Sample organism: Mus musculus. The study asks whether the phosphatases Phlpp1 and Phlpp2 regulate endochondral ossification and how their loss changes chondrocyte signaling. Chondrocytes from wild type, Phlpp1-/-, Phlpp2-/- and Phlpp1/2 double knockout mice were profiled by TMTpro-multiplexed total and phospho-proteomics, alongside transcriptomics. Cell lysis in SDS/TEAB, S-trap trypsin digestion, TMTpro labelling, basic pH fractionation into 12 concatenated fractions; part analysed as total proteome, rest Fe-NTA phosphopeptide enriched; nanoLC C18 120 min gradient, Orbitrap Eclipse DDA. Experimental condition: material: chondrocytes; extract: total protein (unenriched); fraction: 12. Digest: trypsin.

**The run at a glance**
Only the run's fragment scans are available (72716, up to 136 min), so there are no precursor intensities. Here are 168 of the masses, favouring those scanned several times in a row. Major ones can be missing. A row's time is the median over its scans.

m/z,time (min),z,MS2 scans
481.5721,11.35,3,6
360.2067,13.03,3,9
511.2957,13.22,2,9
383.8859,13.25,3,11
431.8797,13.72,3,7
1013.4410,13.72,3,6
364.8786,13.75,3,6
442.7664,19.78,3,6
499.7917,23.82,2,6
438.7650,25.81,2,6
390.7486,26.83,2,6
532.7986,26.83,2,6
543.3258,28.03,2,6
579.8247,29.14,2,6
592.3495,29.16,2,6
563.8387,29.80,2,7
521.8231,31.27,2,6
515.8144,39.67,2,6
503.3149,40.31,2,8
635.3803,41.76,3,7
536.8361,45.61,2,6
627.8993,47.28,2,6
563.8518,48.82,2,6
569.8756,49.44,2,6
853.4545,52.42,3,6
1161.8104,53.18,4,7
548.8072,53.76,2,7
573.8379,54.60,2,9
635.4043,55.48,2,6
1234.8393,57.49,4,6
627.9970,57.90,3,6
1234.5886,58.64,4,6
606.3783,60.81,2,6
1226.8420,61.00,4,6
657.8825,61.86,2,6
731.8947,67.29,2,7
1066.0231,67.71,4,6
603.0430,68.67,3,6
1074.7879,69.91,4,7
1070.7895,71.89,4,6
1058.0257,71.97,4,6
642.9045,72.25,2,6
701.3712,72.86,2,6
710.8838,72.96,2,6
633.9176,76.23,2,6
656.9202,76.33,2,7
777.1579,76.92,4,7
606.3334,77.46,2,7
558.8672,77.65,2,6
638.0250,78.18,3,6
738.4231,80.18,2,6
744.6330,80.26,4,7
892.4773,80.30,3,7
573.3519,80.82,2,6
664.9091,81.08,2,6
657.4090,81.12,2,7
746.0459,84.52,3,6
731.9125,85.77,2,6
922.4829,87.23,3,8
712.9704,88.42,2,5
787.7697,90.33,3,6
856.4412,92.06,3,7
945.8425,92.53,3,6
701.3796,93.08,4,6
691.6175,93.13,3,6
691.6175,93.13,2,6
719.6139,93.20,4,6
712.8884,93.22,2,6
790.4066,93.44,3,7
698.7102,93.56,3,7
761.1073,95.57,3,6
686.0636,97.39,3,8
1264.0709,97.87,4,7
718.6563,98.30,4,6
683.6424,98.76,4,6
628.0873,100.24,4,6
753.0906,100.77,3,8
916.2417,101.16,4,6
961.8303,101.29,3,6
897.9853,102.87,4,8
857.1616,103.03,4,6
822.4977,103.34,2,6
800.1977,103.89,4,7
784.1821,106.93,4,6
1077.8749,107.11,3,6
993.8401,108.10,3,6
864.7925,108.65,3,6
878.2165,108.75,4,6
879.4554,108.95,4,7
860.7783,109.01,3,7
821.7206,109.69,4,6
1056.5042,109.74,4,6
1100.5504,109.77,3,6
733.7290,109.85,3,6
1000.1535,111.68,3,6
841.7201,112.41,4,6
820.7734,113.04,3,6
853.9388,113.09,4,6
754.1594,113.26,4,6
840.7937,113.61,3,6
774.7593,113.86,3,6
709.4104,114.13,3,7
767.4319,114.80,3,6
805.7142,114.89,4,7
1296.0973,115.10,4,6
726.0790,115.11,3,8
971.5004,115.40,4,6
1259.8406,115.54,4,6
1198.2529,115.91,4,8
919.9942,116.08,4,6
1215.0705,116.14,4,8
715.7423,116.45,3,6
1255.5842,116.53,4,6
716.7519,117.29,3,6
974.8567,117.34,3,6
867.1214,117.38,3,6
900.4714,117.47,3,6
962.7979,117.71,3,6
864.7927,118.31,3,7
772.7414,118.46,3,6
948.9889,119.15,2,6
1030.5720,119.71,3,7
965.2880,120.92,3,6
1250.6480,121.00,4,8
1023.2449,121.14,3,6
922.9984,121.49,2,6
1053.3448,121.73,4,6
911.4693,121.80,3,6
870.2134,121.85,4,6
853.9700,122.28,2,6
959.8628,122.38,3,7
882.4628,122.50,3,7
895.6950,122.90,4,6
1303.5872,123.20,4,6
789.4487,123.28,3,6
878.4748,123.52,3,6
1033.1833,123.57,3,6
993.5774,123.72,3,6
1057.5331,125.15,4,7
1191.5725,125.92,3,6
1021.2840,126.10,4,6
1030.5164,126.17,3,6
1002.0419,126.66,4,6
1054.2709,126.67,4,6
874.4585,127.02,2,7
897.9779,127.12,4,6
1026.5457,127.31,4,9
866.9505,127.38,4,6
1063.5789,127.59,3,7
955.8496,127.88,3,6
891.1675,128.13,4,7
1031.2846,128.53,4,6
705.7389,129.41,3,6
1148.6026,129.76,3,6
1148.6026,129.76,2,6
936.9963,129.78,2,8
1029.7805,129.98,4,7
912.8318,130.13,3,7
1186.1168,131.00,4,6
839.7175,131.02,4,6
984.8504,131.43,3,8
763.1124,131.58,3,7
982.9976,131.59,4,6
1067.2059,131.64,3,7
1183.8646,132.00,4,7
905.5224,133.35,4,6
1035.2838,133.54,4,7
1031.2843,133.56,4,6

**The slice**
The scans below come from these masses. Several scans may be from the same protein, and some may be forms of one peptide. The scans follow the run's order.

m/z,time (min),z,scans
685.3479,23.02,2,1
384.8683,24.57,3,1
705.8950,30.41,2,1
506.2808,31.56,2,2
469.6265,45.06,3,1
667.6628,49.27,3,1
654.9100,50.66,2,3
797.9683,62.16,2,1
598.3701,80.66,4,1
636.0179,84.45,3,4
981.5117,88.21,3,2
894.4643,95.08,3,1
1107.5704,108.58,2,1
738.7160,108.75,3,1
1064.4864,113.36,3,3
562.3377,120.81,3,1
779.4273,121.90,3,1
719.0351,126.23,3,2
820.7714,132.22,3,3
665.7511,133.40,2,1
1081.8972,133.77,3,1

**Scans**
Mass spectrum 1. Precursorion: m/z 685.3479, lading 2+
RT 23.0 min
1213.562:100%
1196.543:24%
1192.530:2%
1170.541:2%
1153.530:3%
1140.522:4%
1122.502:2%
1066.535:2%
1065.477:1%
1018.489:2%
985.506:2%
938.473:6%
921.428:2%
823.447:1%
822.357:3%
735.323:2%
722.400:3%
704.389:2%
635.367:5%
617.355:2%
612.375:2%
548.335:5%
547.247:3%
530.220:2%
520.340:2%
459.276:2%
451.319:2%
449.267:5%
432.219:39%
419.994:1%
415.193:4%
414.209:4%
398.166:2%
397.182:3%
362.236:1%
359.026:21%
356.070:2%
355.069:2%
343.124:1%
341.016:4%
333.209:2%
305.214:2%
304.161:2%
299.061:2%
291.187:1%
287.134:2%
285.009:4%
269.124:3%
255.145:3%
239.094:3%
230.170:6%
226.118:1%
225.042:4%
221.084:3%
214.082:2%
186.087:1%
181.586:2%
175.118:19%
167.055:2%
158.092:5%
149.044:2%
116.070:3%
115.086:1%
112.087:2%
Peptide: [+304.2071]-GSVSSTDQER [very strong]
Fragment annotation:
1213.562:100% ?
1196.543:24% ?
1192.530:2% ?
1170.541:2% ?
1153.530:3% ?
1140.522:4% ?
1122.502:2% ?
1066.535:2% b8
1065.477:1% ?
1018.489:2% ?
985.506:2% ?
938.473:6% b7
921.428:2% y8
823.447:1% b6
822.357:3% y7
735.323:2% y6
722.400:3% b5
704.389:2% b5-18
635.367:5% b4
617.355:2% b4-18
612.375:2% ?
548.335:5% b3
547.247:3% y4
530.220:2% y4-17
520.340:2% a3
459.276:2% ?
451.319:2% ?
449.267:5% b2
432.219:39% y3
419.994:1% ?
415.193:4% y3-17
414.209:4% y3-18
398.166:2% ?
397.182:3% ?
362.236:1% b1
359.026:21% ?
356.070:2% ?
355.069:2% ?
343.124:1% ?
341.016:4% ?
333.209:2% ?
305.214:2% whole tag
304.161:2% y2
299.061:2% ?
291.187:1% ?
287.134:2% y2-17
285.009:4% ?
269.124:3% ?
255.145:3% ?
239.094:3% ?
230.170:6% ?
226.118:1% ?
225.042:4% ?
221.084:3% ?
214.082:2% ?
186.087:1% ?
181.586:2% ?
175.118:19% y1
167.055:2% ?
158.092:5% y1-17
149.044:2% ?
116.070:3% ?
115.086:1% ?
112.087:2% immonium R-17

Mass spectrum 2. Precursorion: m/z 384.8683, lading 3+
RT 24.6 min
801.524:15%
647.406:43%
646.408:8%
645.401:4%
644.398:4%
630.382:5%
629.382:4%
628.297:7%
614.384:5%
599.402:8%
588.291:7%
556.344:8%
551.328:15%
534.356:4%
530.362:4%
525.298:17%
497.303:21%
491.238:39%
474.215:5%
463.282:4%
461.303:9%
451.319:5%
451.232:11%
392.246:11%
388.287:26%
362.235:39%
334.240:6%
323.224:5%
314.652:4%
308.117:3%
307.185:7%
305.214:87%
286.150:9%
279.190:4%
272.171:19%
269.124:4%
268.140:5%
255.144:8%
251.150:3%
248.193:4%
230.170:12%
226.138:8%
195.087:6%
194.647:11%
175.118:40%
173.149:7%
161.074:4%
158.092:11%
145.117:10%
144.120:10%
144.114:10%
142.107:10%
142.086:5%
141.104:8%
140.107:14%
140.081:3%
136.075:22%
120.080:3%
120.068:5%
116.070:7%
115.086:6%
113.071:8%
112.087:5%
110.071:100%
Peptide: [+304.2071]-GYHGMQR [strong]
Fragment annotation:
801.524:15% ?
647.406:43% ?
646.408:8% ?
645.401:4% ?
644.398:4% ?
630.382:5% ?
629.382:4% ?
628.297:7% y5
614.384:5% ?
599.402:8% ?
588.291:7% ?
556.344:8% ?
551.328:15% ?
534.356:4% ?
530.362:4% ?
525.298:17% b2
497.303:21% a2
491.238:39% y4
474.215:5% y4-17
463.282:4% ?
461.303:9% ?
451.319:5% ?
451.232:11% ?
392.246:11% ?
388.287:26% ?
362.235:39% b1
334.240:6% a1
323.224:5% ?
314.652:4% y5^2+
308.117:3% ?
307.185:7% ?
305.214:87% whole tag
286.150:9% y2-17
279.190:4% ?
272.171:19% ?
269.124:4% ?
268.140:5% ?
255.144:8% ?
251.150:3% ?
248.193:4% ?
230.170:12% ?
226.138:8% ?
195.087:6% ?
194.647:11% ?
175.118:40% y1
173.149:7% ?
161.074:4% ?
158.092:11% y1-17
145.117:10% ?
144.120:10% ?
144.114:10% ?
142.107:10% ?
142.086:5% ?
141.104:8% ?
140.107:14% ?
140.081:3% ?
136.075:22% immonium Y
120.080:3% ?
120.068:5% ?
116.070:7% ?
115.086:6% ?
113.071:8% ?
112.087:5% immonium R-17
110.071:100% immonium H

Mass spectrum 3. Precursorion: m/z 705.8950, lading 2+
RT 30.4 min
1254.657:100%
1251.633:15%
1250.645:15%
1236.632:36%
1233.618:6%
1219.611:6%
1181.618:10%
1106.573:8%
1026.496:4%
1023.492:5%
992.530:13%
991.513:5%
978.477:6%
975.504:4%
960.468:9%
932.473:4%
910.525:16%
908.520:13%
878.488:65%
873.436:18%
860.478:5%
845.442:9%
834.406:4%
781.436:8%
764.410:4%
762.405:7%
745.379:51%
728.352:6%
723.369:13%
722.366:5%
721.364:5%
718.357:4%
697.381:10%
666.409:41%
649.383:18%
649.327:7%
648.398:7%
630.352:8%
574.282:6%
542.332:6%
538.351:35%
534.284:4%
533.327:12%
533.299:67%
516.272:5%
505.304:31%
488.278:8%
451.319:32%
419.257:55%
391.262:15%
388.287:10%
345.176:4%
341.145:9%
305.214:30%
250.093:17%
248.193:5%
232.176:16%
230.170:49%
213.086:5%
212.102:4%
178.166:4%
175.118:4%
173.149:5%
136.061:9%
Peptide: [+304.2071]-NNPDQSK[+304.2071] [very strong]
Fragment annotation:
1254.657:100% ?
1251.633:15% ?
1250.645:15% ?
1236.632:36% ?
1233.618:6% ?
1219.611:6% ?
1181.618:10% ?
1106.573:8% ?
1026.496:4% ?
1023.492:5% ?
992.530:13% y6
991.513:5% ?
978.477:6% ?
975.504:4% y6-17
960.468:9% b6
932.473:4% a6
910.525:16% ?
908.520:13% ?
878.488:65% y5
873.436:18% b5
860.478:5% y5-18
845.442:9% a5
834.406:4% ?
781.436:8% y4
764.410:4% y4-17
762.405:7% ?
745.379:51% b4
728.352:6% b4-17
723.369:13% ?
722.366:5% ?
721.364:5% ?
718.357:4% ?
697.381:10% parent-17^2+
666.409:41% y3
649.383:18% y3-17
649.327:7% ?
648.398:7% y3-18
630.352:8% b3
574.282:6% ?
542.332:6% ?
538.351:35% y2
534.284:4% ?
533.327:12% ?
533.299:67% b2
516.272:5% b2-17
505.304:31% a2
488.278:8% ?
451.319:32% y1
419.257:55% b1
391.262:15% a1
388.287:10% ?
345.176:4% ?
341.145:9% int(PDQ)
305.214:30% whole tag
250.093:17% ?
248.193:5% ?
232.176:16% ?
230.170:49% ?
213.086:5% int(PD)
212.102:4% int(NP)
178.166:4% ?
175.118:4% ?
173.149:5% ?
136.061:9% ?

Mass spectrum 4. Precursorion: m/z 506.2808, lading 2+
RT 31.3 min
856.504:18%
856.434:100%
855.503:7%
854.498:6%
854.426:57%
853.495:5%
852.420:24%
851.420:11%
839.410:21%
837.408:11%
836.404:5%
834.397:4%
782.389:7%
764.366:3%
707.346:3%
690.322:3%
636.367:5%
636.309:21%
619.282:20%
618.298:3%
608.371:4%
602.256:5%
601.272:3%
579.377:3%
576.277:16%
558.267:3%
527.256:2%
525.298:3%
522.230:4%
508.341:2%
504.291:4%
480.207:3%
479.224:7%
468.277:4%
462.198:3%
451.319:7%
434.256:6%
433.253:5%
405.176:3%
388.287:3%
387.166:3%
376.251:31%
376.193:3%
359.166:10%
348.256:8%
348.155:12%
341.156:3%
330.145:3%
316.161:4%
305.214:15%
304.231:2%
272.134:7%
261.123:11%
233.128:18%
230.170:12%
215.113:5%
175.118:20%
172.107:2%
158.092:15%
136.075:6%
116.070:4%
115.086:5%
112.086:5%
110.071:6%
Peptide: [+304.2071]-APYSGGR [moderate]
Fragment annotation:
856.504:18% ?
856.434:100% ?
855.503:7% ?
854.498:6% ?
854.426:57% ?
853.495:5% ?
852.420:24% ?
851.420:11% ?
839.410:21% ?
837.408:11% ?
836.404:5% ?
834.397:4% ?
782.389:7% ?
764.366:3% ?
707.346:3% ?
690.322:3% ?
636.367:5% b3
636.309:21% y6
619.282:20% y6-17
618.298:3% y6-18
608.371:4% a3
602.256:5% ?
601.272:3% ?
579.377:3% ?
576.277:16% ?
558.267:3% ?
527.256:2% ?
525.298:3% ?
522.230:4% y5-17
508.341:2% ?
504.291:4% ?
480.207:3% ?
479.224:7% ?
468.277:4% ?
462.198:3% int(PYSGG)
451.319:7% ?
434.256:6% ?
433.253:5% ?
405.176:3% int(PYSG)
388.287:3% ?
387.166:3% ?
376.251:31% b1
376.193:3% y4
359.166:10% y4-17
348.256:8% a1
348.155:12% int(PYS)
341.156:3% ?
330.145:3% int(PYS-18)
316.161:4% ?
305.214:15% whole tag
304.231:2% ?
272.134:7% y3-17
261.123:11% ?
233.128:18% ?
230.170:12% ?
215.113:5% y2-17
175.118:20% y1
172.107:2% ?
158.092:15% y1-17
136.075:6% immonium Y
116.070:4% ?
115.086:5% ?
112.086:5% immonium R-17
110.071:6% ?

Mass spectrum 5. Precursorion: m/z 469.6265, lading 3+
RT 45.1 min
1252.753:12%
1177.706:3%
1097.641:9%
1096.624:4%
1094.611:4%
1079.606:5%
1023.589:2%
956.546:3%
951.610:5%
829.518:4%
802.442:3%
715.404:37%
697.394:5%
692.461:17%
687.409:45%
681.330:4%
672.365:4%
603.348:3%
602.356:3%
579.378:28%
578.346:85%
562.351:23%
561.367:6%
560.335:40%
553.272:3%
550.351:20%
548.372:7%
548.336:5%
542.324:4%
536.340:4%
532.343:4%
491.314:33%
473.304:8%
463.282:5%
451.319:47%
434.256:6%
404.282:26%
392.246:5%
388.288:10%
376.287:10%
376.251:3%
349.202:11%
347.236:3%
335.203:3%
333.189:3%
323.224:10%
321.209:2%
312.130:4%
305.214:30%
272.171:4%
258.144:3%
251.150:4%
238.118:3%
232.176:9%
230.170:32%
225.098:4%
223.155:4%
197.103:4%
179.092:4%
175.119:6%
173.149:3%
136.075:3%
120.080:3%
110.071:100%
Peptide: [+304.2071]-VSSHLQK[+304.2071] [very strong]
Fragment annotation:
1252.753:12% ?
1177.706:3% ?
1097.641:9% ?
1096.624:4% ?
1094.611:4% ?
1079.606:5% ?
1023.589:2% ?
956.546:3% b6
951.610:5% ?
829.518:4% y4
802.442:3% ?
715.404:37% b4
697.394:5% b4-18
692.461:17% y3
687.409:45% a4
681.330:4% ?
672.365:4% ?
603.348:3% ?
602.356:3% ?
579.378:28% y2
578.346:85% b3
562.351:23% y2-17
561.367:6% y2-18
560.335:40% b3-18
553.272:3% ?
550.351:20% a3
548.372:7% ?
548.336:5% ?
542.324:4% ?
536.340:4% ?
532.343:4% ?
491.314:33% b2
473.304:8% b2-18
463.282:5% ?
451.319:47% y1
434.256:6% ?
404.282:26% b1
392.246:5% ?
388.288:10% ?
376.287:10% a1
376.251:3% ?
349.202:11% b4-18^2+
347.236:3% ?
335.203:3% ?
333.189:3% ?
323.224:10% ?
321.209:2% ?
312.130:4% int(SSH)
305.214:30% whole tag
272.171:4% ?
258.144:3% ?
251.150:4% int(HL)
238.118:3% ?
232.176:9% ?
230.170:32% ?
225.098:4% int(SH)
223.155:4% int(HL-28)
197.103:4% int(SH-28)
179.092:4% ?
175.119:6% ?
173.149:3% ?
136.075:3% ?
120.080:3% ?
110.071:100% immonium H

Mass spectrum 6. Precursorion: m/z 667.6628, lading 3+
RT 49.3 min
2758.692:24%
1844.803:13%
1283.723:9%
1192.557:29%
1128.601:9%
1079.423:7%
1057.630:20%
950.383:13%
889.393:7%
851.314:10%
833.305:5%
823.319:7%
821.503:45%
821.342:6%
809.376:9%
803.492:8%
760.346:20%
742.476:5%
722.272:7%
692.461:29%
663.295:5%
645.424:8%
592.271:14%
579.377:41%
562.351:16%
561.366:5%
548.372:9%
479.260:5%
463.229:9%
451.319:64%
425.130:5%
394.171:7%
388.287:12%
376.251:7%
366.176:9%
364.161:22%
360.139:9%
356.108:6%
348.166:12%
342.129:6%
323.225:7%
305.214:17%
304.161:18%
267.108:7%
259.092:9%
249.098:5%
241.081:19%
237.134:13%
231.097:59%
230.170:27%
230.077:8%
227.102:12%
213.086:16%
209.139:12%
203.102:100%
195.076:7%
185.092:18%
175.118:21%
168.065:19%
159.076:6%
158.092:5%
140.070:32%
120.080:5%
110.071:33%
Peptide: TEEEDNPEHVEIQK[+304.2071] [very strong]
Fragment annotation:
2758.692:24% ?
1844.803:13% ?
1283.723:9% y8
1192.557:29% ?
1128.601:9% ?
1079.423:7% ?
1057.630:20% y6
950.383:13% ?
889.393:7% ?
851.314:10% ?
833.305:5% ?
823.319:7% ?
821.503:45% y4
821.342:6% ?
809.376:9% ?
803.492:8% y4-18
760.346:20% ?
742.476:5% ?
722.272:7% ?
692.461:29% y3
663.295:5% ?
645.424:8% ?
592.271:14% int(PEHVE)
579.377:41% y2
562.351:16% y2-17
561.366:5% y2-18
548.372:9% ?
479.260:5% int(HVEI)
463.229:9% int(PEHV)
451.319:64% y1
425.130:5% ?
394.171:7% ?
388.287:12% ?
376.251:7% ?
366.176:9% int(EHV)
364.161:22% int(PEH)
360.139:9% b3
356.108:6% ?
348.166:12% int(EHV-18)
342.129:6% b3-18
323.225:7% ?
305.214:17% whole tag
304.161:18% ?
267.108:7% int(EH)
259.092:9% int(EE)
249.098:5% int(EH-18)
241.081:19% int(EE-18)
237.134:13% int(HV)
231.097:59% b2
230.170:27% ?
230.077:8% int(DN)
227.102:12% int(PE)
213.086:16% b2-18
209.139:12% int(HV-28)
203.102:100% a2
195.076:7% ?
185.092:18% ?
175.118:21% ?
168.065:19% ?
159.076:6% ?
158.092:5% ?
140.070:32% ?
120.080:5% ?
110.071:33% immonium H

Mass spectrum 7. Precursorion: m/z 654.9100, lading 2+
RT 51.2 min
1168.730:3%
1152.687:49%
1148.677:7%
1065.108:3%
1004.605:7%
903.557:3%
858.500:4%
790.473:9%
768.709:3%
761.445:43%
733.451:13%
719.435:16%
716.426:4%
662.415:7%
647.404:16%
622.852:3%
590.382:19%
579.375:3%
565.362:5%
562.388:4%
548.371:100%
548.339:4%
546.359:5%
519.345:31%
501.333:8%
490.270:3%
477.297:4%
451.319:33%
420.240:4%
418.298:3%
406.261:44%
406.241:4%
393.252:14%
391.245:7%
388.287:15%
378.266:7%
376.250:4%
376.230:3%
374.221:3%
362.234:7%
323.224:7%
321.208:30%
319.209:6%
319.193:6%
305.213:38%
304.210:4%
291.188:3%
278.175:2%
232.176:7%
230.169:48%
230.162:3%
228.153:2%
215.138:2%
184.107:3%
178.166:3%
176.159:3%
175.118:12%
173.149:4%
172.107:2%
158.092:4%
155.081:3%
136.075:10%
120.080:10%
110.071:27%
Peptide: [+304.2071]-TLAGNPK[+304.2071] [very strong]
Fragment annotation:
1168.730:3% ?
1152.687:49% ?
1148.677:7% ?
1065.108:3% ?
1004.605:7% ?
903.557:3% y6
858.500:4% b6
790.473:9% y5
768.709:3% ?
761.445:43% b5
733.451:13% a5
719.435:16% y4
716.426:4% ?
662.415:7% y3
647.404:16% b4
622.852:3% ?
590.382:19% b3
579.375:3% ?
565.362:5% ?
562.388:4% a3
548.371:100% y2
548.339:4% ?
546.359:5% ?
519.345:31% b2
501.333:8% b2-18
490.270:3% ?
477.297:4% ?
451.319:33% y1
420.240:4% ?
418.298:3% ?
406.261:44% b1
406.241:4% ?
393.252:14% ?
391.245:7% ?
388.287:15% ?
378.266:7% a1
376.250:4% ?
376.230:3% ?
374.221:3% ?
362.234:7% ?
323.224:7% ?
321.208:30% ?
319.209:6% ?
319.193:6% ?
305.213:38% whole tag
304.210:4% ?
291.188:3% ?
278.175:2% ?
232.176:7% ?
230.169:48% ?
230.162:3% ?
228.153:2% ?
215.138:2% ?
184.107:3% ?
178.166:3% ?
176.159:3% ?
175.118:12% ?
173.149:4% ?
172.107:2% ?
158.092:4% ?
155.081:3% ?
136.075:10% ?
120.080:10% ?
110.071:27% ?

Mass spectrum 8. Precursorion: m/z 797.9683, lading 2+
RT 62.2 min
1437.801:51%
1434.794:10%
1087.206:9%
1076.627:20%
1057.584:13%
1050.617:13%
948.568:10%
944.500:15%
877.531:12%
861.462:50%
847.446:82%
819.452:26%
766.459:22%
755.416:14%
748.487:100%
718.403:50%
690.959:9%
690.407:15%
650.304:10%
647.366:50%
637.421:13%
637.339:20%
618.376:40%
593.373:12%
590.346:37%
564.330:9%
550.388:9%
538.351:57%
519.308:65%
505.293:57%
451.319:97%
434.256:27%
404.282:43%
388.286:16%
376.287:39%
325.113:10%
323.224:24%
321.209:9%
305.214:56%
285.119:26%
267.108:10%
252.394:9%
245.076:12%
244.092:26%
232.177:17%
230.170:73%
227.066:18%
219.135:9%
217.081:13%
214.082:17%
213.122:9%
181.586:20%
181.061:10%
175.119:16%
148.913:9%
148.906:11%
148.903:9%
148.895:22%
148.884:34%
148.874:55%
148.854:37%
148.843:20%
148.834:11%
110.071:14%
Peptide: [+304.2071]-VDAGAEPISK[+304.2071] [very strong]
Fragment annotation:
1437.801:51% ?
1434.794:10% ?
1087.206:9% ?
1076.627:20% y8
1057.584:13% b8
1050.617:13% ?
948.568:10% y6
944.500:15% b7
877.531:12% y5
861.462:50% ?
847.446:82% b6
819.452:26% a6
766.459:22% ?
755.416:14% ?
748.487:100% y4
718.403:50% b5
690.959:9% ?
690.407:15% a5
650.304:10% ?
647.366:50% b4
637.421:13% ?
637.339:20% ?
618.376:40% ?
593.373:12% ?
590.346:37% b3
564.330:9% ?
550.388:9% ?
538.351:57% y2
519.308:65% b2
505.293:57% ?
451.319:97% y1
434.256:27% ?
404.282:43% b1
388.286:16% ?
376.287:39% a1
325.113:10% ?
323.224:24% ?
321.209:9% ?
305.214:56% whole tag
285.119:26% ?
267.108:10% ?
252.394:9% ?
245.076:12% ?
244.092:26% int(DAG)
232.177:17% ?
230.170:73% ?
227.066:18% ?
219.135:9% ?
217.081:13% ?
214.082:17% ?
213.122:9% ?
181.586:20% ?
181.061:10% ?
175.119:16% ?
148.913:9% ?
148.906:11% ?
148.903:9% ?
148.895:22% ?
148.884:34% ?
148.874:55% ?
148.854:37% ?
148.843:20% ?
148.834:11% ?
110.071:14% ?

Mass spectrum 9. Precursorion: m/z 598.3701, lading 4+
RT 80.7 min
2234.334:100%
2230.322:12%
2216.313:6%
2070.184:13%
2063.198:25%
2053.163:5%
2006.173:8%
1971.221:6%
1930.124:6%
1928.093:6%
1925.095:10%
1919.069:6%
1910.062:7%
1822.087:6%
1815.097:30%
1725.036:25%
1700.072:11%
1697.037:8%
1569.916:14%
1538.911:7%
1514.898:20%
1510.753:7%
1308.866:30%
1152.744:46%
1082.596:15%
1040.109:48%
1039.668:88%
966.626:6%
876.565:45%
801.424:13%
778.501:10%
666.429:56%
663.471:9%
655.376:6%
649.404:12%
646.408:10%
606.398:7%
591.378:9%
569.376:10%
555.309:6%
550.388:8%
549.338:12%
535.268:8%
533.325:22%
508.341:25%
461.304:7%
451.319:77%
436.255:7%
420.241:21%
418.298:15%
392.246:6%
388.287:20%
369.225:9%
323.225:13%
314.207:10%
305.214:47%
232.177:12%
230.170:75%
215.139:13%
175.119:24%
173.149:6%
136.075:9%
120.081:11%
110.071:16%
Peptide: [+304.2071]-N[+0.9840]DK[+304.2071]DK[+304.2071]PLPPLLAR [very strong]
Fragment annotation:
2234.334:100% ?
2230.322:12% ?
2216.313:6% ?
2070.184:13% ?
2063.198:25% ?
2053.163:5% ?
2006.173:8% ?
1971.221:6% y12
1930.124:6% ?
1928.093:6% ?
1925.095:10% ?
1919.069:6% ?
1910.062:7% ?
1822.087:6% b8
1815.097:30% ?
1725.036:25% b7
1700.072:11% ?
1697.037:8% a7
1569.916:14% ?
1538.911:7% ?
1514.898:20% b5
1510.753:7% ?
1308.866:30% y9
1152.744:46% ?
1082.596:15% b4
1040.109:48% ?
1039.668:88% ?
966.626:6% ?
876.565:45% y8
801.424:13% ?
778.501:10% ?
666.429:56% y6
663.471:9% ?
655.376:6% ?
649.404:12% y6-17
646.408:10% ?
606.398:7% ?
591.378:9% ?
569.376:10% y5
555.309:6% ?
550.388:8% ?
549.338:12% ?
535.268:8% b2
533.325:22% ?
508.341:25% ?
461.304:7% ?
451.319:77% ?
436.255:7% ?
420.241:21% b1
418.298:15% ?
392.246:6% a1
388.287:20% ?
369.225:9% ?
323.225:13% ?
314.207:10% ?
305.214:47% whole tag
232.177:12% ?
230.170:75% ?
215.139:13% ?
175.119:24% y1
173.149:6% ?
136.075:9% ?
120.081:11% ?
110.071:16% ?

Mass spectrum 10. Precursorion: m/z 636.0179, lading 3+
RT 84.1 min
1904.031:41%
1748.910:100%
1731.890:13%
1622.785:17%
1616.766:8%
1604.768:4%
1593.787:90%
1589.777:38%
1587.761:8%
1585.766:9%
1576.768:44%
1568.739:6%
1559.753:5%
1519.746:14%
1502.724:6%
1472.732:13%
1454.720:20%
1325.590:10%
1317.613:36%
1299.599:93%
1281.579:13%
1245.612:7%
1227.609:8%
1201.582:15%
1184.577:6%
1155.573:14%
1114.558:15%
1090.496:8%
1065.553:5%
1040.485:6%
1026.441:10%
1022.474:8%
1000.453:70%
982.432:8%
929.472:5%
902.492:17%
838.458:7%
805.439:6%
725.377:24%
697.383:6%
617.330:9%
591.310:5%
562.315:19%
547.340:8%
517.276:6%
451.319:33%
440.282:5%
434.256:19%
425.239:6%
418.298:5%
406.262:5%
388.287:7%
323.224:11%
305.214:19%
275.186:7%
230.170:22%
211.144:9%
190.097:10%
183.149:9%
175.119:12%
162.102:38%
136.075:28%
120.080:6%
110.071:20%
Peptide: [+304.2071]-EQYIYPTIVSTER isolated at M+3 [moderate]
Fragment annotation:
1904.031:41% ?
1748.910:100% ?
1731.890:13% ?
1622.785:17% ?
1616.766:8% ?
1604.768:4% ?
1593.787:90% ?
1589.777:38% ?
1587.761:8% ?
1585.766:9% ?
1576.768:44% ?
1568.739:6% ?
1559.753:5% ?
1519.746:14% ?
1502.724:6% ?
1472.732:13% ?
1454.720:20% ?
1325.590:10% ?
1317.613:36% ?
1299.599:93% ?
1281.579:13% ?
1245.612:7% ?
1227.609:8% ?
1201.582:15% ?
1184.577:6% ?
1155.573:14% ?
1114.558:15% ?
1090.496:8% ?
1065.553:5% y9
1040.485:6% ?
1026.441:10% ?
1022.474:8% ?
1000.453:70% ?
982.432:8% ?
929.472:5% ?
902.492:17% y8
838.458:7% b4
805.439:6% y7
725.377:24% b3
697.383:6% a3
617.330:9% ?
591.310:5% y5
562.315:19% b2
547.340:8% ?
517.276:6% ?
451.319:33% ?
440.282:5% ?
434.256:19% b1
425.239:6% ?
418.298:5% ?
406.262:5% a1
388.287:7% ?
323.224:11% ?
305.214:19% whole tag
275.186:7% ?
230.170:22% ?
211.144:9% ?
190.097:10% ?
183.149:9% ?
175.119:12% y1
162.102:38% ?
136.075:28% immonium Y
120.080:6% ?
110.071:20% ?

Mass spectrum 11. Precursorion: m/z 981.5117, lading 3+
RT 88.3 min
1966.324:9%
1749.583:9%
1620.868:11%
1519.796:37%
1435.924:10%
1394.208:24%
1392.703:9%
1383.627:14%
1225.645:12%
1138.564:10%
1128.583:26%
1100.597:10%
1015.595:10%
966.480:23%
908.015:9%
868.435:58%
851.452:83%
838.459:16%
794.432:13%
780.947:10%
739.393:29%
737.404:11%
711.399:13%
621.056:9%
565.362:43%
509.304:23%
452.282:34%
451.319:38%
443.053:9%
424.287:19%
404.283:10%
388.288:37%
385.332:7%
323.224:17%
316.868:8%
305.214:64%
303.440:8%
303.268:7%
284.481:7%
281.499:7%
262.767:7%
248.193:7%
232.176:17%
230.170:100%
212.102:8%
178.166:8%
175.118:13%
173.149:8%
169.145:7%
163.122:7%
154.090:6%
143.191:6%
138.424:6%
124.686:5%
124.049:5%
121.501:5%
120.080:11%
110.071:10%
Peptide: [+304.2071]-FGTEELFK[+304.2071]DEATDGGGDNK[+304.2071] [very strong]
Fragment annotation:
1966.324:9% ?
1749.583:9% ?
1620.868:11% ?
1519.796:37% ?
1435.924:10% ?
1394.208:24% ?
1392.703:9% ?
1383.627:14% ?
1225.645:12% ?
1138.564:10% y9
1128.583:26% b7
1100.597:10% a7
1015.595:10% ?
966.480:23% y7
908.015:9% ?
868.435:58% b5
851.452:83% y6
838.459:16% b9^2+
794.432:13% y5
780.947:10% b8^2+
739.393:29% b4
737.404:11% y4
711.399:13% a4
621.056:9% ?
565.362:43% y2
509.304:23% b2
452.282:34% b1
451.319:38% y1
443.053:9% ?
424.287:19% a1
404.283:10% ?
388.288:37% ?
385.332:7% ?
323.224:17% ?
316.868:8% ?
305.214:64% whole tag
303.440:8% ?
303.268:7% ?
284.481:7% ?
281.499:7% ?
262.767:7% ?
248.193:7% ?
232.176:17% ?
230.170:100% ?
212.102:8% ?
178.166:8% ?
175.118:13% ?
173.149:8% ?
169.145:7% ?
163.122:7% ?
154.090:6% ?
143.191:6% ?
138.424:6% ?
124.686:5% ?
124.049:5% ?
121.501:5% ?
120.080:11% immonium F
110.071:10% ?

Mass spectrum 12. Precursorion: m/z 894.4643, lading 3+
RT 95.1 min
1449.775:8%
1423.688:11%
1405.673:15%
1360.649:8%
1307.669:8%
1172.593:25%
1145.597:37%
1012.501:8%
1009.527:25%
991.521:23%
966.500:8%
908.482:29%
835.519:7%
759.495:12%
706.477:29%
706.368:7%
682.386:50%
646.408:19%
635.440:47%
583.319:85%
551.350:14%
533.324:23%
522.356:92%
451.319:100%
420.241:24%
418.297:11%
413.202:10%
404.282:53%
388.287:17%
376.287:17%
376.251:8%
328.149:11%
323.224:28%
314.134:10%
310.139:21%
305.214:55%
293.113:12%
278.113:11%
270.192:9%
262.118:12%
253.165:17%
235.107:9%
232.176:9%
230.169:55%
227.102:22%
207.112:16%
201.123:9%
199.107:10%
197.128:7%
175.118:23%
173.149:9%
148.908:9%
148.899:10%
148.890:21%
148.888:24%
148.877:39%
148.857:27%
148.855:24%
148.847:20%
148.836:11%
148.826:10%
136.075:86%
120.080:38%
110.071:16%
Peptide: LRPTDVPETYYSFNYEALAK[+304.2071] [very strong]
Fragment annotation:
1449.775:8% ?
1423.688:11% ?
1405.673:15% b12-17
1360.649:8% ?
1307.669:8% ?
1172.593:25% b10
1145.597:37% ?
1012.501:8% ?
1009.527:25% b9
991.521:23% b9-18
966.500:8% ?
908.482:29% b8
835.519:7% y5
759.495:12% ?
706.477:29% y4
706.368:7% ?
682.386:50% b6
646.408:19% ?
635.440:47% y3
583.319:85% b5
551.350:14% ?
533.324:23% ?
522.356:92% y2
451.319:100% y1
420.241:24% ?
418.297:11% ?
413.202:10% int(PTDV)
404.282:53% ?
388.287:17% ?
376.287:17% ?
376.251:8% ?
328.149:11% int(PET)
323.224:28% ?
314.134:10% int(PTD)
310.139:21% int(PET-18)
305.214:55% whole tag
293.113:12% int(YE)
278.113:11% int(NY)
270.192:9% b2
262.118:12% int(FN)
253.165:17% b2-17
235.107:9% int(SF)
232.176:9% ?
230.169:55% ?
227.102:22% int(PE)
207.112:16% int(SF-28)
201.123:9% ?
199.107:10% int(PT)
197.128:7% int(VP)
175.118:23% b3-18^2+
173.149:9% ?
148.908:9% ?
148.899:10% ?
148.890:21% ?
148.888:24% ?
148.877:39% ?
148.857:27% ?
148.855:24% ?
148.847:20% ?
148.836:11% ?
148.826:10% ?
136.075:86% immonium Y
120.080:38% immonium F
110.071:16% ?

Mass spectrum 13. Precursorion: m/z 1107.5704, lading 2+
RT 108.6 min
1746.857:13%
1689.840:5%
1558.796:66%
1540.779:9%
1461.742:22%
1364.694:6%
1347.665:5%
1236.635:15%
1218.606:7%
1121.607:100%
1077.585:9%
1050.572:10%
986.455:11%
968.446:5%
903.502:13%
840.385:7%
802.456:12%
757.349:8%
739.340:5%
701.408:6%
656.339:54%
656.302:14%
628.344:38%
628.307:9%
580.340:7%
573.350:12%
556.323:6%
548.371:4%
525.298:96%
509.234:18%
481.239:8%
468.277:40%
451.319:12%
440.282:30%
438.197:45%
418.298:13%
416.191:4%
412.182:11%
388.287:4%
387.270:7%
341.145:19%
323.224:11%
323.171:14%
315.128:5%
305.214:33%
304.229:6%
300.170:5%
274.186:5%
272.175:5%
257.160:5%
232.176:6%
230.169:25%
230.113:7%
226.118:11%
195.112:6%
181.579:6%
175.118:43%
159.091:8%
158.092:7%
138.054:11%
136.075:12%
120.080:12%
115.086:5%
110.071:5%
Peptide: [+304.2071]-YGMPPQDAFTTQWLVR [very strong]
Fragment annotation:
1746.857:13% y15
1689.840:5% y14
1558.796:66% y13
1540.779:9% y13-18
1461.742:22% y12
1364.694:6% y11
1347.665:5% y11-17
1236.635:15% y10
1218.606:7% ?
1121.607:100% y9
1077.585:9% ?
1050.572:10% y8
986.455:11% ?
968.446:5% ?
903.502:13% y7
840.385:7% ?
802.456:12% y6
757.349:8% ?
739.340:5% ?
701.408:6% y5
656.339:54% b3
656.302:14% int(PPQDAF)
628.344:38% a3
628.307:9% ?
580.340:7% ?
573.350:12% y4
556.323:6% y4-17
548.371:4% ?
525.298:96% b2
509.234:18% int(PPQDA)
481.239:8% ?
468.277:40% b1
451.319:12% ?
440.282:30% a1
438.197:45% int(PPQD)
418.298:13% ?
416.191:4% int(TQW)
412.182:11% int(PQDA)
388.287:4% ?
387.270:7% y3
341.145:19% int(PQD)
323.224:11% ?
323.171:14% int(PPQ)
315.128:5% int(QDA)
305.214:33% whole tag
304.229:6% ?
300.170:5% int(WL)
274.186:5% y2
272.175:5% int(WL-28)
257.160:5% y2-17
232.176:6% ?
230.169:25% ?
230.113:7% int(TQ)
226.118:11% int(PQ)
195.112:6% int(PP)
181.579:6% ?
175.118:43% y1
159.091:8% immonium W
158.092:7% y1-17
138.054:11% ?
136.075:12% immonium Y
120.080:12% immonium F
115.086:5% ?
110.071:5% ?

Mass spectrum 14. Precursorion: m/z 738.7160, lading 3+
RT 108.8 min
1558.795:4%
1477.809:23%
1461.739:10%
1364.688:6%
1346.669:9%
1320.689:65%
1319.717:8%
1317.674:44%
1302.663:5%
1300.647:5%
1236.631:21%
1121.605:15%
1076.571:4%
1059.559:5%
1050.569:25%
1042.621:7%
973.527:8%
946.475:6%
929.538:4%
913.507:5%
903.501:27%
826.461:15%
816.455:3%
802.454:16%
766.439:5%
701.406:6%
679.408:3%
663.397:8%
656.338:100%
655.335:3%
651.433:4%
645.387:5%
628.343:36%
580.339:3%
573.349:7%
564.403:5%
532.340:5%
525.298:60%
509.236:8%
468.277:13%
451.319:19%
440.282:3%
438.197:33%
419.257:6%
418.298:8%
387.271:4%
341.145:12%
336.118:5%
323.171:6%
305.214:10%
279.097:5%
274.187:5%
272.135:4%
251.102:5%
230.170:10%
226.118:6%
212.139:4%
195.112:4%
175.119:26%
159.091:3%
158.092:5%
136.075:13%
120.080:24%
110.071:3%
The same neutral mass as scan 13, in a different charge state and at about the same time. Recurring here: that scan's y6, y7, y8, y9, y10, y11, y12 and y13.
Peptide: [+304.2071]-YGMPPQDAFTTQWLVR [very strong]
Fragment annotation:
1558.795:4% y13
1477.809:23% ?
1461.739:10% y12
1364.688:6% y11
1346.669:9% y11-18
1320.689:65% ?
1319.717:8% ?
1317.674:44% ?
1302.663:5% ?
1300.647:5% ?
1236.631:21% y10
1121.605:15% y9
1076.571:4% ?
1059.559:5% ?
1050.569:25% y8
1042.621:7% ?
973.527:8% ?
946.475:6% ?
929.538:4% ?
913.507:5% ?
903.501:27% y7
826.461:15% ?
816.455:3% ?
802.454:16% y6
766.439:5% ?
701.406:6% y5
679.408:3% ?
663.397:8% ?
656.338:100% b3
655.335:3% ?
651.433:4% ?
645.387:5% ?
628.343:36% a3
580.339:3% ?
573.349:7% y4
564.403:5% ?
532.340:5% ?
525.298:60% b2
509.236:8% int(PPQDA)
468.277:13% b1
451.319:19% ?
440.282:3% a1
438.197:33% int(PPQD)
419.257:6% ?
418.298:8% ?
387.271:4% y3
341.145:12% int(PQD)
336.118:5% ?
323.171:6% int(PPQ)
305.214:10% whole tag
279.097:5% ?
274.187:5% y2
272.135:4% ?
251.102:5% ?
230.170:10% ?
226.118:6% int(PQ)
212.139:4% ?
195.112:4% int(PP)
175.119:26% y1
159.091:3% immonium W
158.092:5% y1-17
136.075:13% immonium Y
120.080:24% immonium F
110.071:3% ?
Likely interfering peptide: [+304.2071]-AISSYFVSTMSSSIK[+304.2071], charge 3, m/z 739.41; its peaks: 451.319 is y1 | 564.403 is y2 | 651.433 is y3 | 663.397 is b4 | 826.461 is b5 | 973.527 is b6

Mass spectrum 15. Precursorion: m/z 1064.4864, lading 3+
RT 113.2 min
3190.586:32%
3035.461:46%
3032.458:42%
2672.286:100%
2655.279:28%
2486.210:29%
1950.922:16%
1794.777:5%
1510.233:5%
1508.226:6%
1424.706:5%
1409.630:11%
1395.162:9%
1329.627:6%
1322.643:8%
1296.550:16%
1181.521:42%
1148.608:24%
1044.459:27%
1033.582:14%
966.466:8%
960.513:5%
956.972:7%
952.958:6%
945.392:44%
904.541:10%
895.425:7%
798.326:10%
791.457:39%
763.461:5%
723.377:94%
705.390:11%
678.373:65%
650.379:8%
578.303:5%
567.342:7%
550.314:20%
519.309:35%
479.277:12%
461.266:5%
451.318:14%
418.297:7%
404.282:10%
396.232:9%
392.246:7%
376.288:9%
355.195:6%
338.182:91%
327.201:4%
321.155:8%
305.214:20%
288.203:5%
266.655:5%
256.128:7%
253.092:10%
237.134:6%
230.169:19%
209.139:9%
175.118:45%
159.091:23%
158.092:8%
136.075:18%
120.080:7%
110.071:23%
Peptide: [+304.2071]-SSAQLLEDWGM[+15.9949]EDIDHVFSEEDYR [very strong]
Fragment annotation:
3190.586:32% ?
3035.461:46% ?
3032.458:42% ?
2672.286:100% ?
2655.279:28% ?
2486.210:29% ?
1950.922:16% ?
1794.777:5% ?
1510.233:5% ?
1508.226:6% ?
1424.706:5% ?
1409.630:11% y11
1395.162:9% ?
1329.627:6% ?
1322.643:8% ?
1296.550:16% y10
1181.521:42% y9
1148.608:24% b8
1044.459:27% y8
1033.582:14% b7
966.466:8% ?
960.513:5% ?
956.972:7% ?
952.958:6% ?
945.392:44% y7
904.541:10% b6
895.425:7% ?
798.326:10% y6
791.457:39% b5
763.461:5% a5
723.377:94% ?
705.390:11% ?
678.373:65% b4
650.379:8% a4
578.303:5% ?
567.342:7% ?
550.314:20% b3
519.309:35% ?
479.277:12% b2
461.266:5% b2-18
451.318:14% ?
418.297:7% ?
404.282:10% ?
396.232:9% ?
392.246:7% b1
376.288:9% ?
355.195:6% ?
338.182:91% y2
327.201:4% ?
321.155:8% y2-17
305.214:20% whole tag
288.203:5% ?
266.655:5% ?
256.128:7% ?
253.092:10% int(DH)
237.134:6% int(HV)
230.169:19% ?
209.139:9% int(HV-28)
175.118:45% y1
159.091:23% immonium W
158.092:8% y1-17
136.075:18% immonium Y
120.080:7% immonium F
110.071:23% immonium H

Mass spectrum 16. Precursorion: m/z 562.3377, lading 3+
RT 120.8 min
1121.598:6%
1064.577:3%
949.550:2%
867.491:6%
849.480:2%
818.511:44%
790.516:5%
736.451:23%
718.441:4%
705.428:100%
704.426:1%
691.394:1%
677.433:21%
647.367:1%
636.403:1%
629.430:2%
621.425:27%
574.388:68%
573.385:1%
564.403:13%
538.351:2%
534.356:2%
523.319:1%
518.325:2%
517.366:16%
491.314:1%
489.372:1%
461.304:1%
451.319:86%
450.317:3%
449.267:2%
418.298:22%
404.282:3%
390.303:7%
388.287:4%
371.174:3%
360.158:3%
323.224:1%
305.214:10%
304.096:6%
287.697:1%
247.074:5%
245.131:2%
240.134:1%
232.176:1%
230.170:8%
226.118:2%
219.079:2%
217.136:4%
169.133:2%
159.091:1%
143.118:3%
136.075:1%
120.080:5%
Peptide: [+304.2071]-LVGMLMDGLK[+304.2071] [very strong]
Fragment annotation:
1121.598:6% b8
1064.577:3% b7
949.550:2% b6
867.491:6% y5
849.480:2% y5-18
818.511:44% b5
790.516:5% a5
736.451:23% y4
718.441:4% y4-18
705.428:100% b4
704.426:1% ?
691.394:1% ?
677.433:21% a4
647.367:1% ?
636.403:1% ?
629.430:2% ?
621.425:27% y3
574.388:68% b3
573.385:1% ?
564.403:13% y2
538.351:2% ?
534.356:2% ?
523.319:1% ?
518.325:2% ?
517.366:16% b2
491.314:1% ?
489.372:1% a2
461.304:1% ?
451.319:86% y1
450.317:3% ?
449.267:2% ?
418.298:22% b1
404.282:3% ?
390.303:7% a1
388.287:4% ?
371.174:3% ?
360.158:3% int(LMD)
323.224:1% ?
305.214:10% whole tag
304.096:6% int(MDG)
287.697:1% ?
247.074:5% int(MD)
245.131:2% int(ML)
240.134:1% ?
232.176:1% ?
230.170:8% ?
226.118:2% ?
219.079:2% int(MD-28)
217.136:4% int(ML-28)
169.133:2% ?
159.091:1% ?
143.118:3% ?
136.075:1% ?
120.080:5% ?

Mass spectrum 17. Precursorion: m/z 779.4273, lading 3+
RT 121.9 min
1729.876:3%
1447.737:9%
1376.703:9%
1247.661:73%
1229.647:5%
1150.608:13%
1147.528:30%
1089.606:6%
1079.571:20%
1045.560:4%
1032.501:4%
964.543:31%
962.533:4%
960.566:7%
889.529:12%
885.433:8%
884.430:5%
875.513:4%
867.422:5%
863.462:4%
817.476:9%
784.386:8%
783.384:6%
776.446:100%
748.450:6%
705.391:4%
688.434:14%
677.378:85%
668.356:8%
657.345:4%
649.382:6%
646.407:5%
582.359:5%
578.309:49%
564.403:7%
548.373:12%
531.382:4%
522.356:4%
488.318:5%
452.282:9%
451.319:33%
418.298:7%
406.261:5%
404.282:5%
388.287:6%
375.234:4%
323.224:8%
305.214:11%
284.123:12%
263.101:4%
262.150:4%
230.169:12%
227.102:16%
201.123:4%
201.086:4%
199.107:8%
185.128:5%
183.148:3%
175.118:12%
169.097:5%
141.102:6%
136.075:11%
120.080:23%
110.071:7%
Peptide: [+304.2071]-TGDVVLAEPADFESLLLSR [very strong]
Fragment annotation:
1729.876:3% ?
1447.737:9% y13
1376.703:9% y12
1247.661:73% y11
1229.647:5% y11-18
1150.608:13% y10
1147.528:30% ?
1089.606:6% b8
1079.571:20% y9
1045.560:4% ?
1032.501:4% ?
964.543:31% y8
962.533:4% ?
960.566:7% b7
889.529:12% b6
885.433:8% ?
884.430:5% ?
875.513:4% ?
867.422:5% ?
863.462:4% ?
817.476:9% y7
784.386:8% ?
783.384:6% ?
776.446:100% b5
748.450:6% a5
705.391:4% ?
688.434:14% y6
677.378:85% b4
668.356:8% ?
657.345:4% ?
649.382:6% a4
646.407:5% ?
582.359:5% ?
578.309:49% b3
564.403:7% ?
548.373:12% ?
531.382:4% ?
522.356:4% ?
488.318:5% y4
452.282:9% ?
451.319:33% ?
418.298:7% ?
406.261:5% b1
404.282:5% ?
388.287:6% ?
375.234:4% y3
323.224:8% ?
305.214:11% whole tag
284.123:12% int(PAD)
263.101:4% int(DF)
262.150:4% y2
230.169:12% ?
227.102:16% int(EP)
201.123:4% int(SL)
201.086:4% int(AE)
199.107:8% int(EP-28)
185.128:5% int(LA)
183.148:3% ?
175.118:12% y1
169.097:5% int(PA)
141.102:6% int(PA-28)
136.075:11% ?
120.080:23% immonium F
110.071:7% ?

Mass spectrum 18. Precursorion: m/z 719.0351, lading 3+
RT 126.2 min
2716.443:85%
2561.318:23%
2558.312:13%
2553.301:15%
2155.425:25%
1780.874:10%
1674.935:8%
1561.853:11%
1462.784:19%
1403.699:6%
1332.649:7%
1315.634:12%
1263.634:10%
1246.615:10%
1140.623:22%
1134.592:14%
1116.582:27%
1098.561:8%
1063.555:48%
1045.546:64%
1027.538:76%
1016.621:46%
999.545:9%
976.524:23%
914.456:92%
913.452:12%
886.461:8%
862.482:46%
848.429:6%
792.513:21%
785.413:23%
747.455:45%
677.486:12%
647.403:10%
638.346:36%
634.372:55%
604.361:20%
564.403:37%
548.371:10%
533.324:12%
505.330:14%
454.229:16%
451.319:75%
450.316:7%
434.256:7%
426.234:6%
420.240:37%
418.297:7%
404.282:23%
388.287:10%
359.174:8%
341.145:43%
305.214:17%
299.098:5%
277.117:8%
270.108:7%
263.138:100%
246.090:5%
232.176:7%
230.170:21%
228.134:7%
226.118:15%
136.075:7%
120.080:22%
Peptide: [+304.2071]-VTEIDNSAESAINMLPF [very strong]
Fragment annotation:
2716.443:85% ?
2561.318:23% ?
2558.312:13% ?
2553.301:15% ?
2155.425:25% ?
1780.874:10% ?
1674.935:8% ?
1561.853:11% ?
1462.784:19% ?
1403.699:6% b11-18
1332.649:7% b10-18
1315.634:12% ?
1263.634:10% b9
1246.615:10% b9-17
1140.623:22% ?
1134.592:14% b8
1116.582:27% b8-18
1098.561:8% ?
1063.555:48% b7
1045.546:64% b7-18
1027.538:76% ?
1016.621:46% ?
999.545:9% ?
976.524:23% b6
914.456:92% ?
913.452:12% ?
886.461:8% ?
862.482:46% b5
848.429:6% ?
792.513:21% ?
785.413:23% ?
747.455:45% b4
677.486:12% ?
647.403:10% ?
638.346:36% ?
634.372:55% b3
604.361:20% ?
564.403:37% ?
548.371:10% ?
533.324:12% ?
505.330:14% b2
454.229:16% ?
451.319:75% ?
450.316:7% ?
434.256:7% ?
426.234:6% ?
420.240:37% ?
418.297:7% ?
404.282:23% b1
388.287:10% ?
359.174:8% int(INM)
341.145:43% ?
305.214:17% whole tag
299.098:5% ?
277.117:8% ?
270.108:7% ?
263.138:100% y2
246.090:5% ?
232.176:7% ?
230.170:21% ?
228.134:7% ?
226.118:15% ?
136.075:7% ?
120.080:22% immonium F

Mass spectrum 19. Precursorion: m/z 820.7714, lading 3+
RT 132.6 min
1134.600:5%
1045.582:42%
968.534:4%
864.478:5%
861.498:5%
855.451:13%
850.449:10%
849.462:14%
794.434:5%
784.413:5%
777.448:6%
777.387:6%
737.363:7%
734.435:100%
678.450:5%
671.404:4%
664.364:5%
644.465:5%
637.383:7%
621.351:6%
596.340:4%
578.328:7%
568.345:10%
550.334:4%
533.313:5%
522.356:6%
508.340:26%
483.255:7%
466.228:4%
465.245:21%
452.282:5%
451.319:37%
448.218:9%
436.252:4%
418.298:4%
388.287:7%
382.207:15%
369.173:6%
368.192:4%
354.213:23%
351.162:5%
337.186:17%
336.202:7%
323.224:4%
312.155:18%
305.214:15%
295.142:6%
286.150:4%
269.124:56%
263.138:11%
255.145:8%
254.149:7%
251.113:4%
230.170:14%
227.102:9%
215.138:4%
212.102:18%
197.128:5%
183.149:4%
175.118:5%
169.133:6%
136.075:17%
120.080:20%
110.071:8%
Peptide: [+304.2071]-MLDLLEDFLEHEGYK[+304.2071] [strong]
Fragment annotation:
1134.600:5% b7
1045.582:42% ?
968.534:4% ?
864.478:5% ?
861.498:5% ?
855.451:13% ?
850.449:10% ?
849.462:14% ?
794.434:5% ?
784.413:5% ?
777.448:6% b4
777.387:6% ?
737.363:7% ?
734.435:100% ?
678.450:5% ?
671.404:4% y3
664.364:5% b3
644.465:5% ?
637.383:7% ?
621.351:6% ?
596.340:4% ?
578.328:7% ?
568.345:10% ?
550.334:4% ?
533.313:5% ?
522.356:6% ?
508.340:26% ?
483.255:7% ?
466.228:4% ?
465.245:21% ?
452.282:5% ?
451.319:37% y1
448.218:9% ?
436.252:4% b1
418.298:4% ?
388.287:7% ?
382.207:15% ?
369.173:6% ?
368.192:4% ?
354.213:23% ?
351.162:5% ?
337.186:17% ?
336.202:7% y3^2+
323.224:4% ?
312.155:18% ?
305.214:15% whole tag
295.142:6% ?
286.150:4% ?
269.124:56% ?
263.138:11% ?
255.145:8% ?
254.149:7% ?
251.113:4% ?
230.170:14% ?
227.102:9% ?
215.138:4% ?
212.102:18% ?
197.128:5% ?
183.149:4% ?
175.118:5% ?
169.133:6% ?
136.075:17% immonium Y
120.080:20% immonium F
110.071:8% immonium H

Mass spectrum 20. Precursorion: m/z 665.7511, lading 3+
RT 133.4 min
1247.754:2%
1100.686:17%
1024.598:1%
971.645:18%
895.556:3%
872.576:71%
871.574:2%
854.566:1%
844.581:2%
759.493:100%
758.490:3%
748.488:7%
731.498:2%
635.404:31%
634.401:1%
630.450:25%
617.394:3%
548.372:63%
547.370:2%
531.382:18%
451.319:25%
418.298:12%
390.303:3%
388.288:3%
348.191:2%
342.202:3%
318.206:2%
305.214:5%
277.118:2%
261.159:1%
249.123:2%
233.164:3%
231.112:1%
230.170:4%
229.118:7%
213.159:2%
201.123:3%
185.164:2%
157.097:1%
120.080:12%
Peptide: [+304.2071]-IIVELVEFISPK[+304.2071] [very strong]
Fragment annotation:
1247.754:2% b8
1100.686:17% b7
1024.598:1% y6
971.645:18% b6
895.556:3% y5
872.576:71% b5
871.574:2% ?
854.566:1% b5-18
844.581:2% a5
759.493:100% b4
758.490:3% ?
748.488:7% y4
731.498:2% a4
635.404:31% y3
634.401:1% ?
630.450:25% b3
617.394:3% y3-18
548.372:63% y2
547.370:2% ?
531.382:18% b2
451.319:25% y1
418.298:12% b1
390.303:3% a1
388.288:3% ?
348.191:2% int(FIS)
342.202:3% int(IVE)
318.206:2% y3^2+
305.214:5% whole tag
277.118:2% int(EF)
261.159:1% int(FI)
249.123:2% int(EF-28)
233.164:3% int(FI-28)
231.112:1% ?
230.170:4% ?
229.118:7% int(VE)
213.159:2% int(IV)
201.123:3% int(IS)
185.164:2% int(IV-28)
157.097:1% ?
120.080:12% immonium F

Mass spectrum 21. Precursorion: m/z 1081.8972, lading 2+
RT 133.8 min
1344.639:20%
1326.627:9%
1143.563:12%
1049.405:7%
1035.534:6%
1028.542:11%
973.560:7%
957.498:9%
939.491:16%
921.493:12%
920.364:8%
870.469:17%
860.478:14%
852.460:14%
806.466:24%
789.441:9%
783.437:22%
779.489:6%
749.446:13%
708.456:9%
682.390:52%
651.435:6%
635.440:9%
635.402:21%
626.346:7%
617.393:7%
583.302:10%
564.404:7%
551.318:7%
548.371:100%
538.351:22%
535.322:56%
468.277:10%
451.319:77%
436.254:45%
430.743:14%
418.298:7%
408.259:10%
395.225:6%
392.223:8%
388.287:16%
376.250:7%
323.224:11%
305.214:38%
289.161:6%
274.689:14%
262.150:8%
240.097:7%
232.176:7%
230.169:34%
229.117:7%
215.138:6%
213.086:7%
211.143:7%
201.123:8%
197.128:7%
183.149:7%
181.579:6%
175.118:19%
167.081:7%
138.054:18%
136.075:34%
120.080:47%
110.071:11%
Peptide: no reliable match

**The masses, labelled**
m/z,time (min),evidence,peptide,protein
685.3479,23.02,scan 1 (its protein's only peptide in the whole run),[+304.2071]-GSVSSTDQER,Irf2bpl (rests on one peptide)
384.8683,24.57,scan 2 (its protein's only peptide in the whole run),[+304.2071]-GYHGMQR,Pus1 (rests on one peptide)
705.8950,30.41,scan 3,[+304.2071]-NNPDQSK[+304.2071],Mphosph10
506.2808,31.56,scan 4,[+304.2071]-APYSGGR (uncertain),"Matn3, if the peptide is right"
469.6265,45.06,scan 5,[+304.2071]-VSSHLQK[+304.2071],Matn3 (or a close relative)
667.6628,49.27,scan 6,TEEEDNPEHVEIQK[+304.2071],Mphosph10
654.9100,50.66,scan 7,[+304.2071]-TLAGNPK[+304.2071],Sh3bgrl3
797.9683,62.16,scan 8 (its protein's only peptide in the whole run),[+304.2071]-VDAGAEPISK[+304.2071],Trmt10a (rests on one peptide)
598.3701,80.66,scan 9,[+304.2071]-N[+0.9840]DK[+304.2071]DK[+304.2071]PLPPLLAR,Chd4
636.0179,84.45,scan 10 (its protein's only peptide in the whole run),[+304.2071]-EQYIYPTIVSTER isolated at M+3 (uncertain),"Pus1, if the peptide is right (rests on one peptide)"
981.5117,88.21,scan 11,[+304.2071]-FGTEELFK[+304.2071]DEATDGGGDNK[+304.2071],Chd4
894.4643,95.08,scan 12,LRPTDVPETYYSFNYEALAK[+304.2071],Enpp1
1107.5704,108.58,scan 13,[+304.2071]-YGMPPQDAFTTQWLVR,Chd4
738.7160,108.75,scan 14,[+304.2071]-YGMPPQDAFTTQWLVR,Chd4
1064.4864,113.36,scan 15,[+304.2071]-SSAQLLEDWGM[+15.9949]EDIDHVFSEEDYR,Chd4
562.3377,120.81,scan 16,[+304.2071]-LVGMLMDGLK[+304.2071],Enpp1
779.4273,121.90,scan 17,[+304.2071]-TGDVVLAEPADFESLLLSR,Ddx20
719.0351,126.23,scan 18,[+304.2071]-VTEIDNSAESAINMLPF,Wfs1
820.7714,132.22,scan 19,[+304.2071]-MLDLLEDFLEHEGYK[+304.2071],Chd4
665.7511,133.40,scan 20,[+304.2071]-IIVELVEFISPK[+304.2071],Ngly1
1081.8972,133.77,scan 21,no label,-

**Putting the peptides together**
- Scans 3 and 6: 2 peptides of U3 small nucleolar ribonucleoprotein protein MPP10 (Mphosph10, Q810V0). These scans cover residues 486-499 and 603-609 of its 681 residues.
- Scans 9, 11, 13, 14, 15 and 19: 5 peptides of Chromodomain-helicase-DNA-binding protein 4 (Chd4, Q6PDQ2). These scans cover residues 143-166, 1071-1085, 1214-1232, 1387-1399 and 1424-1439 of its 1915 residues.
- Scans 12 and 16: 2 peptides of Ectonucleotide pyrophosphatase/phosphodiesterase family member 1 (Enpp1, P06802). These scans cover residues 381-390 and 439-458 of its 906 residues.